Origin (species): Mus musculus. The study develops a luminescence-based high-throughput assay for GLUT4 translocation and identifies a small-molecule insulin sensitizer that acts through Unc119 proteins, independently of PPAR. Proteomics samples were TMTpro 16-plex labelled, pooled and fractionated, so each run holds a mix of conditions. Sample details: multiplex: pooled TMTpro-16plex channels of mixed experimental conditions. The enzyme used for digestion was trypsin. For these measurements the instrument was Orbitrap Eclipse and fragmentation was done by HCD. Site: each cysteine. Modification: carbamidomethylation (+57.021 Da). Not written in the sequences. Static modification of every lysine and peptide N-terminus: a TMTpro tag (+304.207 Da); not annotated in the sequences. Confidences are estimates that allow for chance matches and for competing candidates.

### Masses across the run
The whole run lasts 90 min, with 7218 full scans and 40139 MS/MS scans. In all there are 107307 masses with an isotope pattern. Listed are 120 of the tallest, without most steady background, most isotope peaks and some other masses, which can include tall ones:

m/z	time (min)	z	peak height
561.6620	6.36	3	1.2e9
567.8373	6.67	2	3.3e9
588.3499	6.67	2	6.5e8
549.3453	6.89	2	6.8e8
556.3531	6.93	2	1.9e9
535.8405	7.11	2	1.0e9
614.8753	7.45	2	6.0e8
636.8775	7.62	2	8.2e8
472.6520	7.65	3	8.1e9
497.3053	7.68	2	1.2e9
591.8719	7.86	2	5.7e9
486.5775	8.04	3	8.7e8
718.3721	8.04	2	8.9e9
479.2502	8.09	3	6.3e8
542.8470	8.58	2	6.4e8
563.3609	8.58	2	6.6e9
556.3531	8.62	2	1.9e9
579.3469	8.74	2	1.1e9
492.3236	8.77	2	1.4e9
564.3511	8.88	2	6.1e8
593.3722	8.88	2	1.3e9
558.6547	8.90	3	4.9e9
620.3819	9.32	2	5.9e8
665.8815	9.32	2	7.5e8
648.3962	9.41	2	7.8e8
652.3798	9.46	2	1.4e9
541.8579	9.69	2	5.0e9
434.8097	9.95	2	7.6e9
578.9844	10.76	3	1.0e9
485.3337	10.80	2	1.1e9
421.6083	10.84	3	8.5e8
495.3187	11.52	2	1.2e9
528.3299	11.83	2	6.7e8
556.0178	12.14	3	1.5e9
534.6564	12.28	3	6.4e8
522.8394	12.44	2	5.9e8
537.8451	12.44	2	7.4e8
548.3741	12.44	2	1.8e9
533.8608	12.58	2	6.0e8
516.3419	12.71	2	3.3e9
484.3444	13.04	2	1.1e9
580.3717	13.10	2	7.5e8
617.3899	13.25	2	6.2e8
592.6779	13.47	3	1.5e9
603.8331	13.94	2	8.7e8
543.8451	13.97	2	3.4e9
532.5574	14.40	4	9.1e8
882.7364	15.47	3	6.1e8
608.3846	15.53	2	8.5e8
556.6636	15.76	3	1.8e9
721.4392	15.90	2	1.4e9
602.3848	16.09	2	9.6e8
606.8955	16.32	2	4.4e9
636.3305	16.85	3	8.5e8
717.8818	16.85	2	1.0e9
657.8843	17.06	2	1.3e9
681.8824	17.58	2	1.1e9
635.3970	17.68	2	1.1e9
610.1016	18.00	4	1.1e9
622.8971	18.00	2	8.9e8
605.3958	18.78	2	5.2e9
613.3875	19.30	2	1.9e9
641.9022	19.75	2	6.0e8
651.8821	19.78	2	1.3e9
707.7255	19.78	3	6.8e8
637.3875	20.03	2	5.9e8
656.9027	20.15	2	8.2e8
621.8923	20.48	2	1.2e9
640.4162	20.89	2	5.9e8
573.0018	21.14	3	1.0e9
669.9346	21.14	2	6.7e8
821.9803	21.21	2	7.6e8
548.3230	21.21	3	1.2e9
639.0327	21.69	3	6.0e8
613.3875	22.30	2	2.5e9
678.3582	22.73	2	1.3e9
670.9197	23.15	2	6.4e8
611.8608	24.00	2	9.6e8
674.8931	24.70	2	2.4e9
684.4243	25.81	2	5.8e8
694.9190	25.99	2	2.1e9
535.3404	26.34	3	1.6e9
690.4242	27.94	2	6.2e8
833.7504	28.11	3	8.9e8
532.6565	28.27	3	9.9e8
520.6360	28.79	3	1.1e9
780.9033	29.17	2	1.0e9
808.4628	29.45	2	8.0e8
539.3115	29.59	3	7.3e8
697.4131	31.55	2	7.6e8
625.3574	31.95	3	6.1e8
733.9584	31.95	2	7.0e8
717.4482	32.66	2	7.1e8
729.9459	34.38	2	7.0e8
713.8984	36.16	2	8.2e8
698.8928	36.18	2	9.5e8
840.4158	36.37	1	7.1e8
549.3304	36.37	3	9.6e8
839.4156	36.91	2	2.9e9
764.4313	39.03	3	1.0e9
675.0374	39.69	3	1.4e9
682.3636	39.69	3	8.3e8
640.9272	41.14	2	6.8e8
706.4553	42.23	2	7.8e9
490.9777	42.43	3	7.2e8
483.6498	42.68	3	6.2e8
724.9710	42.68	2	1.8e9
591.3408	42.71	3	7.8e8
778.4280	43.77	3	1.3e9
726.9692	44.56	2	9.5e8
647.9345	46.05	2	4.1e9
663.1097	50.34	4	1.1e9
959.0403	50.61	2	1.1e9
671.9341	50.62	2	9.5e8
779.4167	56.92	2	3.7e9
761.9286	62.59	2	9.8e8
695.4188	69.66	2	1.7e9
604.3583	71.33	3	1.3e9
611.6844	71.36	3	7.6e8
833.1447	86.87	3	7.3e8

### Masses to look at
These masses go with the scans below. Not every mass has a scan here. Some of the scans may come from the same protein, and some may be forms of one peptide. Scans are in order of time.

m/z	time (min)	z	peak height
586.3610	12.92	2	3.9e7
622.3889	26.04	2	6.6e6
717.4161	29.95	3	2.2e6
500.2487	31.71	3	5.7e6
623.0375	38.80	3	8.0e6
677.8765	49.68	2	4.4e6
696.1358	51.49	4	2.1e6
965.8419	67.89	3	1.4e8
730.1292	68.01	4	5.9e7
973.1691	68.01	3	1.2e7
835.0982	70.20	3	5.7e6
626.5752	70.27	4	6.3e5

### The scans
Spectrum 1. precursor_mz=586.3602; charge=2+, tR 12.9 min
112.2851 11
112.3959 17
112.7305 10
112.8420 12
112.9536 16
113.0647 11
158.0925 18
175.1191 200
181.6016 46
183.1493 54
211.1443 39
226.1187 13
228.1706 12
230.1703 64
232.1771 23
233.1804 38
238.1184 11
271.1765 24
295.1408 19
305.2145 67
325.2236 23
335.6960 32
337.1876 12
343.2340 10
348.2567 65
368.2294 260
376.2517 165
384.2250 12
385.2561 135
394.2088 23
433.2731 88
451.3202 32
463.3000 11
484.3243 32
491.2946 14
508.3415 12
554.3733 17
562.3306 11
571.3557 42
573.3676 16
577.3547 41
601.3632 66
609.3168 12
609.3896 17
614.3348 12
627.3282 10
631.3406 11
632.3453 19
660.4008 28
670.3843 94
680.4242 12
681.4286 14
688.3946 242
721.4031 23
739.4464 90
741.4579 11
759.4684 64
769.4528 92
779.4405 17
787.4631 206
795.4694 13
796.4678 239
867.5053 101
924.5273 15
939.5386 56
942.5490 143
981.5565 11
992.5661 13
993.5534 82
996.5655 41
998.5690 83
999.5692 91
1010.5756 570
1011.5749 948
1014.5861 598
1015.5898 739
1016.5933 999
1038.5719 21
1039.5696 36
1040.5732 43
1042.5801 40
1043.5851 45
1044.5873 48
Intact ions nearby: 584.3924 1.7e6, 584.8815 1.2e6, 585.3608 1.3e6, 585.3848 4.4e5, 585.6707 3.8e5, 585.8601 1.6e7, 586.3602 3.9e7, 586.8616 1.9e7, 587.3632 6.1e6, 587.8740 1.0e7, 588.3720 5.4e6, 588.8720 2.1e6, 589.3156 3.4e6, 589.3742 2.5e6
Suggested sequence: AGPASVPLR (0.99)
From: Protein disulfide-isomerase A3 (Pdia3, P27773)
Fragment ions: y1-NH3 158.0925, y1 175.1191, internal-GPA 226.1187, y2-NH3 271.1765, tag ion 305.2145, a1 348.2567, y3-NH3 368.2294, b1 376.2517, y3 385.2561, b2 433.2731, y4 484.3243, y5 571.3557, a4 573.3676, prec-H2O 2+ 577.3547, b4 601.3632, a5 660.4008, b5-H2O 670.3843, b5 688.3946, y7 739.4464, a6 759.4684, b6-H2O 769.4528, y8-NH3 779.4405, b6 787.4631, y8 796.4678

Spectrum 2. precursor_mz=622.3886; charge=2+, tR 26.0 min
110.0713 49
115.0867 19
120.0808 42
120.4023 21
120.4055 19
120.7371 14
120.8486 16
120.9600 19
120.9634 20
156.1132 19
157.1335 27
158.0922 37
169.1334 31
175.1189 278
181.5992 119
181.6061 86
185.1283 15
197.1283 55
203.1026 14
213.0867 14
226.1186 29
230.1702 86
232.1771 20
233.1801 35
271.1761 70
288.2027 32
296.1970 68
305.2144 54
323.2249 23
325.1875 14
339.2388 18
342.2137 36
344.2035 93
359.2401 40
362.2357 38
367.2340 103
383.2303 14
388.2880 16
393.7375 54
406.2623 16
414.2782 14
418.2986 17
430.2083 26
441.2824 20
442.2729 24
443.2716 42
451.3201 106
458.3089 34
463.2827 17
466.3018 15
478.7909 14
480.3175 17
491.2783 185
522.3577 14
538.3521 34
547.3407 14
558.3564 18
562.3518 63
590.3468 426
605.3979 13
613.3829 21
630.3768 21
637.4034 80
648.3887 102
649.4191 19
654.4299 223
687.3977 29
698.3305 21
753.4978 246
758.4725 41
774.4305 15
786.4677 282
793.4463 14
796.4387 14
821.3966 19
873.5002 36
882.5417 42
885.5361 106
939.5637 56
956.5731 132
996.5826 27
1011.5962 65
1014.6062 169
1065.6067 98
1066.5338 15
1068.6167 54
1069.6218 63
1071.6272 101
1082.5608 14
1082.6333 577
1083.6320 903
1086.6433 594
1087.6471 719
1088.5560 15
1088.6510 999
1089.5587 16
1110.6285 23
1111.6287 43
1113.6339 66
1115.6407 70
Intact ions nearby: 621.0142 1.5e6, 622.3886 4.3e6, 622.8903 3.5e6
Suggested sequence: GEVPVVAIR (0.99)
From: Protein disulfide-isomerase A3 (Pdia3, P27773)
Fragment ions: y1-NH3 158.0922, y1 175.1189, y2-NH3 271.1761, y2 288.2027, internal-VPV 296.1970, tag ion 305.2144, y3-NH3 342.2137, y3 359.2401, b1 362.2357, internal-PVVA 367.2340, y4-NH3 441.2824, y4 458.3089, a2 463.2827, internal-PVVAI 480.3175, b2 491.2783, a3 562.3518, b3 590.3468, prec-H2O 2+ 613.3829, y6-NH3 637.4034, y6 654.4299, b4 687.3977, y7 753.4978, a5 758.4725, b5 786.4677, y8 882.5417, b6 885.5361, b7 956.5731

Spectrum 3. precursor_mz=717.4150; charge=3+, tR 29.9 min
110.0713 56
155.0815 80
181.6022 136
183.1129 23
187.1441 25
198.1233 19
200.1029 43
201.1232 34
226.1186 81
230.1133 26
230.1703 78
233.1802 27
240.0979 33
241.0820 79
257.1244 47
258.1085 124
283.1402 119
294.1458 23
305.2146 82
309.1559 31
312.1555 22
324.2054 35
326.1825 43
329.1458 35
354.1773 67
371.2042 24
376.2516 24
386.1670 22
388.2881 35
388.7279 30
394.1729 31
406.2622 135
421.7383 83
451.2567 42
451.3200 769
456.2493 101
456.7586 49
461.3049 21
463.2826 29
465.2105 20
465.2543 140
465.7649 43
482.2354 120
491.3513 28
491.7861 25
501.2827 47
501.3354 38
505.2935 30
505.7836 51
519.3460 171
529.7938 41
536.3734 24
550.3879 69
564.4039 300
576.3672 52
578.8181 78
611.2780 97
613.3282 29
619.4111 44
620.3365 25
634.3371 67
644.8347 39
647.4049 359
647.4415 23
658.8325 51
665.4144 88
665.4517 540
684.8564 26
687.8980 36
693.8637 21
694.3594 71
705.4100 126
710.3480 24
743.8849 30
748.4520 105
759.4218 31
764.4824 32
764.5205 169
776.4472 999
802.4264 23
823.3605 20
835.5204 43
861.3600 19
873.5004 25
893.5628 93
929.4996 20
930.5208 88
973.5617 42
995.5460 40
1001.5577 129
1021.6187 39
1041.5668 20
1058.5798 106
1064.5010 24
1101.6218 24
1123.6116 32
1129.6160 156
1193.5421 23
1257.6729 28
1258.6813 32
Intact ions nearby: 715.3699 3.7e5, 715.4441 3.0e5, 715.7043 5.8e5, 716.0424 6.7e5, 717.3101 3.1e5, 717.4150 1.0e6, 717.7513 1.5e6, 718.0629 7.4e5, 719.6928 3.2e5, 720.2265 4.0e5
Suggested sequence: TLQEPGAGAQEVTLK (0.99)
From: Family with sequence similarity 171, member A1 (Fam171a1, A2ATK9)
Fragment ions: internal-PG 155.0815, internal-VT-H2O 183.1129, internal-AQ 200.1029, internal-VT 201.1232, internal-PGA 226.1186, internal-QE-CO 230.1133, internal-QE-H2O 240.0979, internal-GAQ 257.1244, internal-QE 258.1085, internal-PGAG 283.1402, tag ion 305.2146, internal-AQE 329.1458, internal-PGAGA 354.1773, internal-GAQE 386.1670, b1 406.2622, y1 451.3200, internal-PGAGAQ 482.2354, a2 491.3513, b2-H2O 501.3354, b2 519.3460, y2 564.4039, a3 619.4111, b3 647.4049, y3-H2O 647.4415, y3 665.4517, y11 2+ 687.8980, a4 748.4520, b4-NH3 759.4218, y4 764.5205, b4 776.4472, b5 873.5004, y5 893.5628, b6 930.5208, a7 973.5617, b7 1001.5577, y6 1021.6187, b8 1058.5798, a9 1101.6218, b9 1129.6160, b10 1257.6729, b10 iso1 1258.6813
Probable co-eluting peptide: SALEHSVQCAVDVK/3 at m/z 717.73, with b2 463.2826, y2 550.3879, b3 576.3672, y3 665.4144, b4 705.4100, y4 764.4824, y5 835.5204, b6 929.4996, y6 995.5460, y7 1123.6116

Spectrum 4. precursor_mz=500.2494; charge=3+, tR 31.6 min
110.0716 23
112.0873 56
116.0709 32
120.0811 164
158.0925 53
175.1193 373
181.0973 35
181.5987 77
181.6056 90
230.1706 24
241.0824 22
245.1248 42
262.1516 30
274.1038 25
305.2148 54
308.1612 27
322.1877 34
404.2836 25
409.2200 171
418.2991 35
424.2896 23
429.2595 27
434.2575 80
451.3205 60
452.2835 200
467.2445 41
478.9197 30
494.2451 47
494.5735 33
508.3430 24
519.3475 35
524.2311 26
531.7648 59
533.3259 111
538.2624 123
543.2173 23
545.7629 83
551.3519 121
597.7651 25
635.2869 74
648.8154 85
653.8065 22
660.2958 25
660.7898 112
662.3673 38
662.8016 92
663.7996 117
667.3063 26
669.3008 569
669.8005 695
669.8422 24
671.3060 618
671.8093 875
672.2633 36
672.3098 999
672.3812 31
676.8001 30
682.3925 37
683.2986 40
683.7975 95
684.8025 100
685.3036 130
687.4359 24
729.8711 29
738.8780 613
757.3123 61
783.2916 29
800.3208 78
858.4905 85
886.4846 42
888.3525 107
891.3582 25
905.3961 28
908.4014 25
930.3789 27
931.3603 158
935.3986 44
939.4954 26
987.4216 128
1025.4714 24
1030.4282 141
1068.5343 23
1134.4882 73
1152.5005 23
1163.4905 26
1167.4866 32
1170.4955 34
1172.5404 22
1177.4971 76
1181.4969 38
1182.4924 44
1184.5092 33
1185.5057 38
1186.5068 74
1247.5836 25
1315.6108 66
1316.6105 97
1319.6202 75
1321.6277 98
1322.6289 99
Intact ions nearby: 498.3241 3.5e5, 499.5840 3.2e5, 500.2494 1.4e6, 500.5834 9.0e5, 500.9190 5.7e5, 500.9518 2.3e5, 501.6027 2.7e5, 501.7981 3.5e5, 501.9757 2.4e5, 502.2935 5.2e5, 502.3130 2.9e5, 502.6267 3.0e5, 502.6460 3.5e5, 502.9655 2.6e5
Suggested sequence: FVMQEEFSR with a sodium ion in place of a proton (+21.982 Da) (unlocalised) (0.90)
From: Protein disulfide-isomerase A3 (Pdia3, P27773)
Fragment ions: imm R-NH3 112.0873, imm F 120.0811, y1-NH3 158.0925, y1 175.1193, y2-NH3 245.1248, y2 262.1516, tag ion 305.2148, y3 409.2200, a1 424.2896, b1 452.2835, prec-H2O 3+ 494.2451, prec-NH3 3+ 494.5735, y8 2+ 524.2311, y4-NH3 543.2173, b2 551.3519, y5-NH3 672.2633, b3 682.3925, y6-NH3 800.3208, y7-H2O 930.3789, y7-NH3 931.3603, b5 939.4954, y8-NH3 1030.4282

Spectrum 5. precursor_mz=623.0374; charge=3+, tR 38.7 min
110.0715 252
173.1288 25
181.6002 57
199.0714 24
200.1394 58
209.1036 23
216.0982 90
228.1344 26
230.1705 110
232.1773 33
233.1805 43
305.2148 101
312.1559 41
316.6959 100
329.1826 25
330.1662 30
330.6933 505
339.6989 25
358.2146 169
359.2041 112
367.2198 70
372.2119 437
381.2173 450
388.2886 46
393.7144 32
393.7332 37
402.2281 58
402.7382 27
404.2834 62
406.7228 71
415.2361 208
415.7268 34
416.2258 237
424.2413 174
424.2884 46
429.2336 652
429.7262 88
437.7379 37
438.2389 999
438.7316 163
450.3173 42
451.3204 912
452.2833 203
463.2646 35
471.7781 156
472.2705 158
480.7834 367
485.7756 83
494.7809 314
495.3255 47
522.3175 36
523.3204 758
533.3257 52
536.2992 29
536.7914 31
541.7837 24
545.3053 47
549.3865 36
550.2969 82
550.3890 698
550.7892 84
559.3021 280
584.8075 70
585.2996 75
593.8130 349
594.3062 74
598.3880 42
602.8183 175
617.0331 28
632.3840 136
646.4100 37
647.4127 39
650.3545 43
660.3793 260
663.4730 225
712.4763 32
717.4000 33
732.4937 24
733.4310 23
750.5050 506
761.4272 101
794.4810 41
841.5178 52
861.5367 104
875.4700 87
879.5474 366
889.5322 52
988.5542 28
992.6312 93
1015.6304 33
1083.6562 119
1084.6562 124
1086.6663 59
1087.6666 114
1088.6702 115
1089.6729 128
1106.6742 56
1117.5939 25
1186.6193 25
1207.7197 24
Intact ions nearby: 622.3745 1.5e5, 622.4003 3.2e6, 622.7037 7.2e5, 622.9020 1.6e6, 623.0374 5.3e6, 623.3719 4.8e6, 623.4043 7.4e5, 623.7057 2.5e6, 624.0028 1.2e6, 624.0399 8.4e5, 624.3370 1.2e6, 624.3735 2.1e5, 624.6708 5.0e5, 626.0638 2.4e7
Suggested sequence: FAHTNIESLVK (0.99)
From: Protein disulfide-isomerase A3 (Pdia3, P27773)
Fragment ions: imm H 110.0715, internal-NI-CO 200.1394, internal-AH 209.1036, internal-TN 216.0982, internal-NI 228.1344, tag ion 305.2148, internal-IES-H2O 312.1559, internal-TNI 329.1826, internal-IES 330.1662, b3 2+ 330.6933, b4-H2O 2+ 372.2119, b4 2+ 381.2173, a1 424.2884, b5-H2O 2+ 429.2336, b5-NH3 2+ 429.7262, b5 2+ 438.2389, y1 451.3204, b1 452.2833, b6-H2O 2+ 485.7756, b6 2+ 494.7809, a2 495.3255, b2 523.3204, b7-H2O 2+ 550.2969, y2 550.3890, b7-NH3 2+ 550.7892, b7 2+ 559.3021, b8-H2O 2+ 593.8130, b8-NH3 2+ 594.3062, b8 2+ 602.8183, prec-H2O 3+ 617.0331, a3 632.3840, b9-H2O 2+ 650.3545, b3 660.3793, y3 663.4730, y4-H2O 732.4937, a4 733.4310, y4 750.5050, b4 761.4272, y5-H2O 861.5367, b5 875.4700, y5 879.5474, b6 988.5542, y6 992.6312, y7-H2O 1088.6702, y7-H2O iso1 1089.6729, y7 1106.6742, b7 1117.5939, b8-H2O 1186.6193, y8 1207.7197

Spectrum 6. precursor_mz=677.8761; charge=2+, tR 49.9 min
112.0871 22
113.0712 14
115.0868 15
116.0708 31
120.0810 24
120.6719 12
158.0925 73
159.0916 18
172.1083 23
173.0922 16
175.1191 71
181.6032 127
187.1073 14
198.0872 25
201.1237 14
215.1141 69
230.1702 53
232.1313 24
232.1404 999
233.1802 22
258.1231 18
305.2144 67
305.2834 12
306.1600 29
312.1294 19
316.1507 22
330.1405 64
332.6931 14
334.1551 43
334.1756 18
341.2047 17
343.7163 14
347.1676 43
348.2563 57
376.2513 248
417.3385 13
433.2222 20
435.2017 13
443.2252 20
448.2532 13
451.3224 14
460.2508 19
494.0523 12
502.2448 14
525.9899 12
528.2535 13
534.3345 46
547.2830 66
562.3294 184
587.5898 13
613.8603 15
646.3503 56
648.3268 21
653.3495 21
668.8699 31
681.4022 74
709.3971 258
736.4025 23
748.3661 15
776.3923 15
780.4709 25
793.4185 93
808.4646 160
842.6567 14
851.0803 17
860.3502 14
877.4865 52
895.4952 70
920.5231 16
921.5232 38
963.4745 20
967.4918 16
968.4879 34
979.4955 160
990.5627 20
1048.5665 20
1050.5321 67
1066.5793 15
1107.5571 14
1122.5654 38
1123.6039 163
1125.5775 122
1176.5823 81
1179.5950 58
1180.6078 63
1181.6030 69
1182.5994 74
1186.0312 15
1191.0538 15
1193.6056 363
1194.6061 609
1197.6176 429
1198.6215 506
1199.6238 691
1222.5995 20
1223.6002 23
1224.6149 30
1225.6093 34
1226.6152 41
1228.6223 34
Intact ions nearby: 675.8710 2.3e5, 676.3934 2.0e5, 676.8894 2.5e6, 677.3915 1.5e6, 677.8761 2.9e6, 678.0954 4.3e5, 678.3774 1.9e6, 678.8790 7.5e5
Suggested sequence: AWFVSLDGR (0.99)
From: Family with sequence similarity 171, member A1 (Fam171a1, A2ATK9)
Fragment ions: imm R-NH3 112.0871, imm F 120.0810, y1-NH3 158.0925, imm W 159.0916, y1 175.1191, internal-VS 187.1073, internal-SL 201.1237, y2-NH3 215.1141, y2 232.1404, tag ion 305.2144, internal-WF-CO 306.1600, internal-SLD 316.1507, y3-NH3 330.1405, internal-WF 334.1551, internal-FVS 334.1756, y3 347.1676, a1 348.2563, b1 376.2513, internal-WFV 433.2222, y4-NH3 443.2252, y4 460.2508, a2 534.3345, y5 547.2830, b2 562.3294, y6 646.3503, prec-H2O 2+ 668.8699, a3 681.4022, b3 709.3971, y7-NH3 776.3923, a4 780.4709, y7 793.4185, b4 808.4646, b5-H2O 877.4865, b5 895.4952, y8 979.4955, b6-H2O 990.5627, b7 1123.6039

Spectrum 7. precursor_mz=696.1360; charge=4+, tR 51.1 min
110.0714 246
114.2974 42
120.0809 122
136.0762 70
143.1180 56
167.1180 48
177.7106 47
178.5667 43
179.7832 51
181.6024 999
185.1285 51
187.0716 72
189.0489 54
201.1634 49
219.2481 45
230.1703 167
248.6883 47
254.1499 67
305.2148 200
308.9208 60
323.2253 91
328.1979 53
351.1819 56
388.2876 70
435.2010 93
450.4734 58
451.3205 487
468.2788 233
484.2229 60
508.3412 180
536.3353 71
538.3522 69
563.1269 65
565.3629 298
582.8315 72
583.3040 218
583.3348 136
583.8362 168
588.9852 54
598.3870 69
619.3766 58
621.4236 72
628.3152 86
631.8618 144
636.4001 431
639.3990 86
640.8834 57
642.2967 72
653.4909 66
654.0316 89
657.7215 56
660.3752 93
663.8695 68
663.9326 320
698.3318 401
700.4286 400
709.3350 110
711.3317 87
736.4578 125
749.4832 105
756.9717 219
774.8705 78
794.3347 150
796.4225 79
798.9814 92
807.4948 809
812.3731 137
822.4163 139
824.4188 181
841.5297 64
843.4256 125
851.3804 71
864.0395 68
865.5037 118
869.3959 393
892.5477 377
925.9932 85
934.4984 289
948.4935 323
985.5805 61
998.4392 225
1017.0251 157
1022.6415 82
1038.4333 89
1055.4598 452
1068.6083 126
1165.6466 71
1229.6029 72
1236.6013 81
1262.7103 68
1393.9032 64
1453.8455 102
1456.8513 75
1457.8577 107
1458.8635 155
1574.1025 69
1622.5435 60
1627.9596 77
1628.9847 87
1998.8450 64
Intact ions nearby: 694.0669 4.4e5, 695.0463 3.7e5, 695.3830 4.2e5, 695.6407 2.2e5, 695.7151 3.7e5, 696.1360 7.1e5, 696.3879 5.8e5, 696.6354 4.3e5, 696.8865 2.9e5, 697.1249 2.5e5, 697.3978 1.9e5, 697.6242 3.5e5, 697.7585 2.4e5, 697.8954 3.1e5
Suggested sequence: YDDNGEGITIFRPLHLANK (0.99)
From: Protein disulfide-isomerase A3 (Pdia3, P27773)
Fragment ions: imm H 110.0714, imm F 120.0809, imm Y 136.0762, internal-LA 185.1285, internal-GE 187.0716, tag ion 305.2148, y1 451.3205, b1 468.2788, y2 565.3629, b2 583.3040, y3-NH3 619.3766, y3 636.4001, b3 698.3318, y9 2+ 700.4286, y4 749.4832, y10 2+ 756.9717, y11-NH3 2+ 798.9814, y11 2+ 807.4948, b4 812.3731, b12 2+ 843.4256, b5-H2O 851.3804, y12 2+ 864.0395, b5 869.3959, y13 2+ 892.5477, b14 2+ 948.4935, y15 2+ 985.5805, b6 998.4392, b15 2+ 1017.0251, b7-NH3 1038.4333, b7 1055.4598

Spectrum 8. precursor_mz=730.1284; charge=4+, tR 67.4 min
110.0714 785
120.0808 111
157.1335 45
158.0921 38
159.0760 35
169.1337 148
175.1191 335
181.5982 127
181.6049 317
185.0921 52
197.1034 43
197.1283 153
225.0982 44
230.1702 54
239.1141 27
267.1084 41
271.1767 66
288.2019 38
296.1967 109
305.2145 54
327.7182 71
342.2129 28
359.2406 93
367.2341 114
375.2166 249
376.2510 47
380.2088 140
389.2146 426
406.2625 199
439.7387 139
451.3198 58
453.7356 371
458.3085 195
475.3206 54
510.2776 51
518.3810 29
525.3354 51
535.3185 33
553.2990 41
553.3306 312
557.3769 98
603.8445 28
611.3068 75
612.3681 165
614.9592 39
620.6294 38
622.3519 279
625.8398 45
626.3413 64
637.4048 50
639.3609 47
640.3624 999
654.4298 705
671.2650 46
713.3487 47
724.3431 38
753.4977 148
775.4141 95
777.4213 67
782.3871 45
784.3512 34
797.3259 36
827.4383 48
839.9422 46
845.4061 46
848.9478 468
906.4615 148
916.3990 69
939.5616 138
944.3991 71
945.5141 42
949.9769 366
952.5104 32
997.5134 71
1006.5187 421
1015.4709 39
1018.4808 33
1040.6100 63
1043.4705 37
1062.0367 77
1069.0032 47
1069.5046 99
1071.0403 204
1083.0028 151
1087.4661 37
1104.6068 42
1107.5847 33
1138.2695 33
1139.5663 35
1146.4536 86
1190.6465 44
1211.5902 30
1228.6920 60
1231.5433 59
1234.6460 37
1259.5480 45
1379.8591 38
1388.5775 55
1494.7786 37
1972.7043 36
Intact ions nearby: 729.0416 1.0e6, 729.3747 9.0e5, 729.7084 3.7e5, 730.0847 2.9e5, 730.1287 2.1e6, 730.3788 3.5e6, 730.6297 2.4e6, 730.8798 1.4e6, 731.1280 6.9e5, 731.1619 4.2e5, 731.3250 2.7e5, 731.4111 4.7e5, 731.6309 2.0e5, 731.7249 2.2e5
Against scan 2, this peptide measures about 1673.72 Da heavier. The peaks in common include scan 2's y1, y2, y3, y4, y6 and y7.
Suggested sequence: TFSHELSDFGLESTTGEVPVVAIR + a sodium ion in place of a proton (+21.982 Da) (site open) (0.90)
From: Protein disulfide-isomerase A3 (Pdia3, P27773)
Fragment ions: imm H 110.0714, imm F 120.0808, y1-NH3 158.0921, internal-TG 159.0760, internal-VP-CO 169.1337, y1 175.1191, internal-SH-CO 197.1034, internal-VP 197.1283, internal-SH 225.0982, internal-HE-CO 239.1141, internal-HE 267.1084, y2-NH3 271.1767, y2 288.2019, internal-VPV 296.1967, tag ion 305.2145, y6 2+ 327.7182, y3-NH3 342.2129, y3 359.2406, internal-PVVA 367.2341, b4-H2O 2+ 380.2088, b4 2+ 389.2146, b1 406.2625, b5 2+ 453.7356, y4 458.3085, b6 2+ 510.2776, a2 525.3354, b2-H2O 535.3185, b2 553.3306, y5 557.3769, b8 2+ 611.3068, a3 612.3681, b3-H2O 622.3519, y6-NH3 637.4048, b3 640.3624, y6 654.4298, b10 2+ 713.3487, y7 753.4977, y15 2+ 775.4141, b4 777.4213, y16-H2O 2+ 839.9422, b12 2+ 845.4061, y16 2+ 848.9478, b5 906.4615, y9 939.5616, y18 2+ 949.9769, y19-H2O 2+ 997.5134, y19 2+ 1006.5187, b16 2+ 1018.4808, y10 1040.6100, y20-H2O 2+ 1062.0367, y20 2+ 1071.0403, b17 2+ 1083.0028, y21 2+ 1139.5663, y12 1228.6920

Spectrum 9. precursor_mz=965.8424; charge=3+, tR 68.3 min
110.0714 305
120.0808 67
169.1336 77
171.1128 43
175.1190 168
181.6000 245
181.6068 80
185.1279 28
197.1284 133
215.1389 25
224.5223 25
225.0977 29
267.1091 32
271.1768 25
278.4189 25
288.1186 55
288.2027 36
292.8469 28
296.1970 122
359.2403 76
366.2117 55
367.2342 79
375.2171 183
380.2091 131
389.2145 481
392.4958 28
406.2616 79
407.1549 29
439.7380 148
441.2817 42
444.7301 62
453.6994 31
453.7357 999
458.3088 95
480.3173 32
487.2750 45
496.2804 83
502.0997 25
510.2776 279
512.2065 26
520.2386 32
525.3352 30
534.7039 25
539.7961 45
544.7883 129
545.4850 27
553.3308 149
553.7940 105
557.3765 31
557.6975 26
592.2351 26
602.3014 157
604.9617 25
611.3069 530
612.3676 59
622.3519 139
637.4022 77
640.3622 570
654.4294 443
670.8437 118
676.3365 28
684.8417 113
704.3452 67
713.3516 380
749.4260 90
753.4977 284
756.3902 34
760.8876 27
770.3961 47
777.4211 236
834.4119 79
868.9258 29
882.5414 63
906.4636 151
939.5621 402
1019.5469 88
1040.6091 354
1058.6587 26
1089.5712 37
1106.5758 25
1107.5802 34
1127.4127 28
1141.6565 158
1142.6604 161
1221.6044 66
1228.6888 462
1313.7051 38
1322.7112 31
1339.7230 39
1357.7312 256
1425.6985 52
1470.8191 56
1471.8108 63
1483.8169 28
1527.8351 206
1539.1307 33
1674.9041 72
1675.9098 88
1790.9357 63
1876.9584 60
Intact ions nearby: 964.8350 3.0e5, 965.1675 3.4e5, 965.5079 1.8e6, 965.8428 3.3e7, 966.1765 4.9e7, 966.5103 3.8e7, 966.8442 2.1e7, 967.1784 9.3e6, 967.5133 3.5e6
Compared with scan 8, the neutral mass is about 21.98 Da lighter. The peaks in common include scan 8's y3, y4, y5, y6, y7, y9, y10 and y12. Moved by the same mass, divided by the ion's charge: that scan's b12 2+ to 834.4119.
Suggested sequence: TFSHELSDFGLESTTGEVPVVAIR (0.99)
From: Protein disulfide-isomerase A3 (Pdia3, P27773)
Fragment ions: imm H 110.0714, imm F 120.0808, internal-VP-CO 169.1336, internal-GL 171.1128, y1 175.1190, internal-AI 185.1279, internal-VP 197.1284, internal-SH 225.0977, internal-HE 267.1091, y2-NH3 271.1768, internal-TGE 288.1186, y2 288.2027, internal-VPV 296.1970, y3 359.2403, internal-PVVA 367.2342, b4-H2O 2+ 380.2091, b4 2+ 389.2145, b1 406.2616, internal-SDFG 407.1549, y4-NH3 441.2817, b5-H2O 2+ 444.7301, b5 2+ 453.7357, y4 458.3088, internal-PVVAI 480.3173, b6 2+ 510.2776, a2 525.3352, b7-H2O 2+ 544.7883, b2 553.3308, b7 2+ 553.7940, y5 557.3765, b8-H2O 2+ 602.3014, b8 2+ 611.3069, a3 612.3676, b3-H2O 622.3519, y6-NH3 637.4022, b3 640.3622, y6 654.4294, b9 2+ 684.8417, b10-H2O 2+ 704.3452, b10 2+ 713.3516, a4 749.4260, y7 753.4977, b11-H2O 2+ 760.8876, b4 777.4211, b12 2+ 834.4119, b13-H2O 2+ 868.9258, y8 882.5414, b5 906.4636, y9 939.5621, b6 1019.5469, y10 1040.6091, b7 1106.5758, b7 iso1 1107.5802, y11 1141.6565, y11 iso1 1142.6604, b8 1221.6044, y12 1228.6888, y13-H2O 1339.7230, y13 1357.7312, b10 1425.6985, y14 1470.8191, y14 iso1 1471.8108, y15 1527.8351, y16 1674.9041, y16 iso1 1675.9098, y18 1876.9584

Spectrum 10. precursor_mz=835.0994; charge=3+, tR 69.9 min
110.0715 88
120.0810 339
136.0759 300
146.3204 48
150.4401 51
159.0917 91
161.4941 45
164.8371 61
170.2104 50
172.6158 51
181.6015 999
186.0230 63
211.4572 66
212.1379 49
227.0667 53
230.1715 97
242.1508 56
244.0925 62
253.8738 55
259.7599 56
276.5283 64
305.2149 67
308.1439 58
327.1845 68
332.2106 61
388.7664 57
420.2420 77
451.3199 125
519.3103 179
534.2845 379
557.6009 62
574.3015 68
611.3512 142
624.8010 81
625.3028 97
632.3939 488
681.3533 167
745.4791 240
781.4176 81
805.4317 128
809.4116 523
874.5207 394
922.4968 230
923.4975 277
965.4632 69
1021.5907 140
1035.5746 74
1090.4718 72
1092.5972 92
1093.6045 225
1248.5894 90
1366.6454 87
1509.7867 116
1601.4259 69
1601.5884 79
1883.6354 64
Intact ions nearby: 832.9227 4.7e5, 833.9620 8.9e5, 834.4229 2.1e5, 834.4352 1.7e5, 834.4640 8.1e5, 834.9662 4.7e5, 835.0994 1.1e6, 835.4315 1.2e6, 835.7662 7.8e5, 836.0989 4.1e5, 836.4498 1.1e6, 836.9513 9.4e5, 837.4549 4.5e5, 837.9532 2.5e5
Suggested sequence: DVLIEFYAPWCGHCK (0.99)
From: Protein disulfide-isomerase A3 (Pdia3, P27773) (or a close relative)
Fragment ions: imm H 110.0715, imm F 120.0810, imm Y 136.0759, imm W 159.0917, tag ion 305.2149, b1 420.2420, y1 451.3199, b2 519.3103, y2 611.3512, y7 2+ 624.8010, y7 2+ iso1 625.3028, b3 632.3939, b4 745.4791, y4 805.4317, b5 874.5207, y5 965.4632, b6 1021.5907, y7 1248.5894

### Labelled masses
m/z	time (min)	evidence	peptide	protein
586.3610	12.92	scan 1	AGPASVPLR	Pdia3
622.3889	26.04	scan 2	GEVPVVAIR	Pdia3
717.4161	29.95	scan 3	TLQEPGAGAQEVTLK	Fam171a1
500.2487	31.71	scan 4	FVMQEEFSR and a sodium ion in place of a proton (+21.982 Da), position not fixed by the fragments	Pdia3
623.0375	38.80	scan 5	FAHTNIESLVK	Pdia3
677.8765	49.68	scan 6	AWFVSLDGR	Fam171a1
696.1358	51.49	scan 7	YDDNGEGITIFRPLHLANK	Pdia3
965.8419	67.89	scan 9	TFSHELSDFGLESTTGEVPVVAIR	Pdia3
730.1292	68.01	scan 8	TFSHELSDFGLESTTGEVPVVAIR + a sodium ion in place of a proton (+21.982 Da) (site open)	Pdia3
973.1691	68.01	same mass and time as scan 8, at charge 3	TFSHELSDFGLESTTGEVPVVAIR with a sodium ion in place of a proton (+21.982 Da); the site is not settled	Pdia3
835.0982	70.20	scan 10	DVLIEFYAPWCGHCK	Pdia3 (or a close relative)
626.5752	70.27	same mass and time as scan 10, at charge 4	DVLIEFYAPWCGHCK	Pdia3 (or a close relative)

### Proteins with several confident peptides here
- Scans 1, 2, 4, 5, 7, 8, 9 and 10: 7 peptides of Protein disulfide-isomerase A3 (Pdia3, P27773). These scans cover residues 132-140, 184-194, 196-214, 306-329, 336-344 and 396-410 of its 505 residues. 1 of the peptides could also come from a close relative.
- Scans 3 and 6: 2 peptides of Family with sequence similarity 171, member A1 (Fam171a1, A2ATK9). These scans cover residues 23-37 and 707-715 of its 892 residues.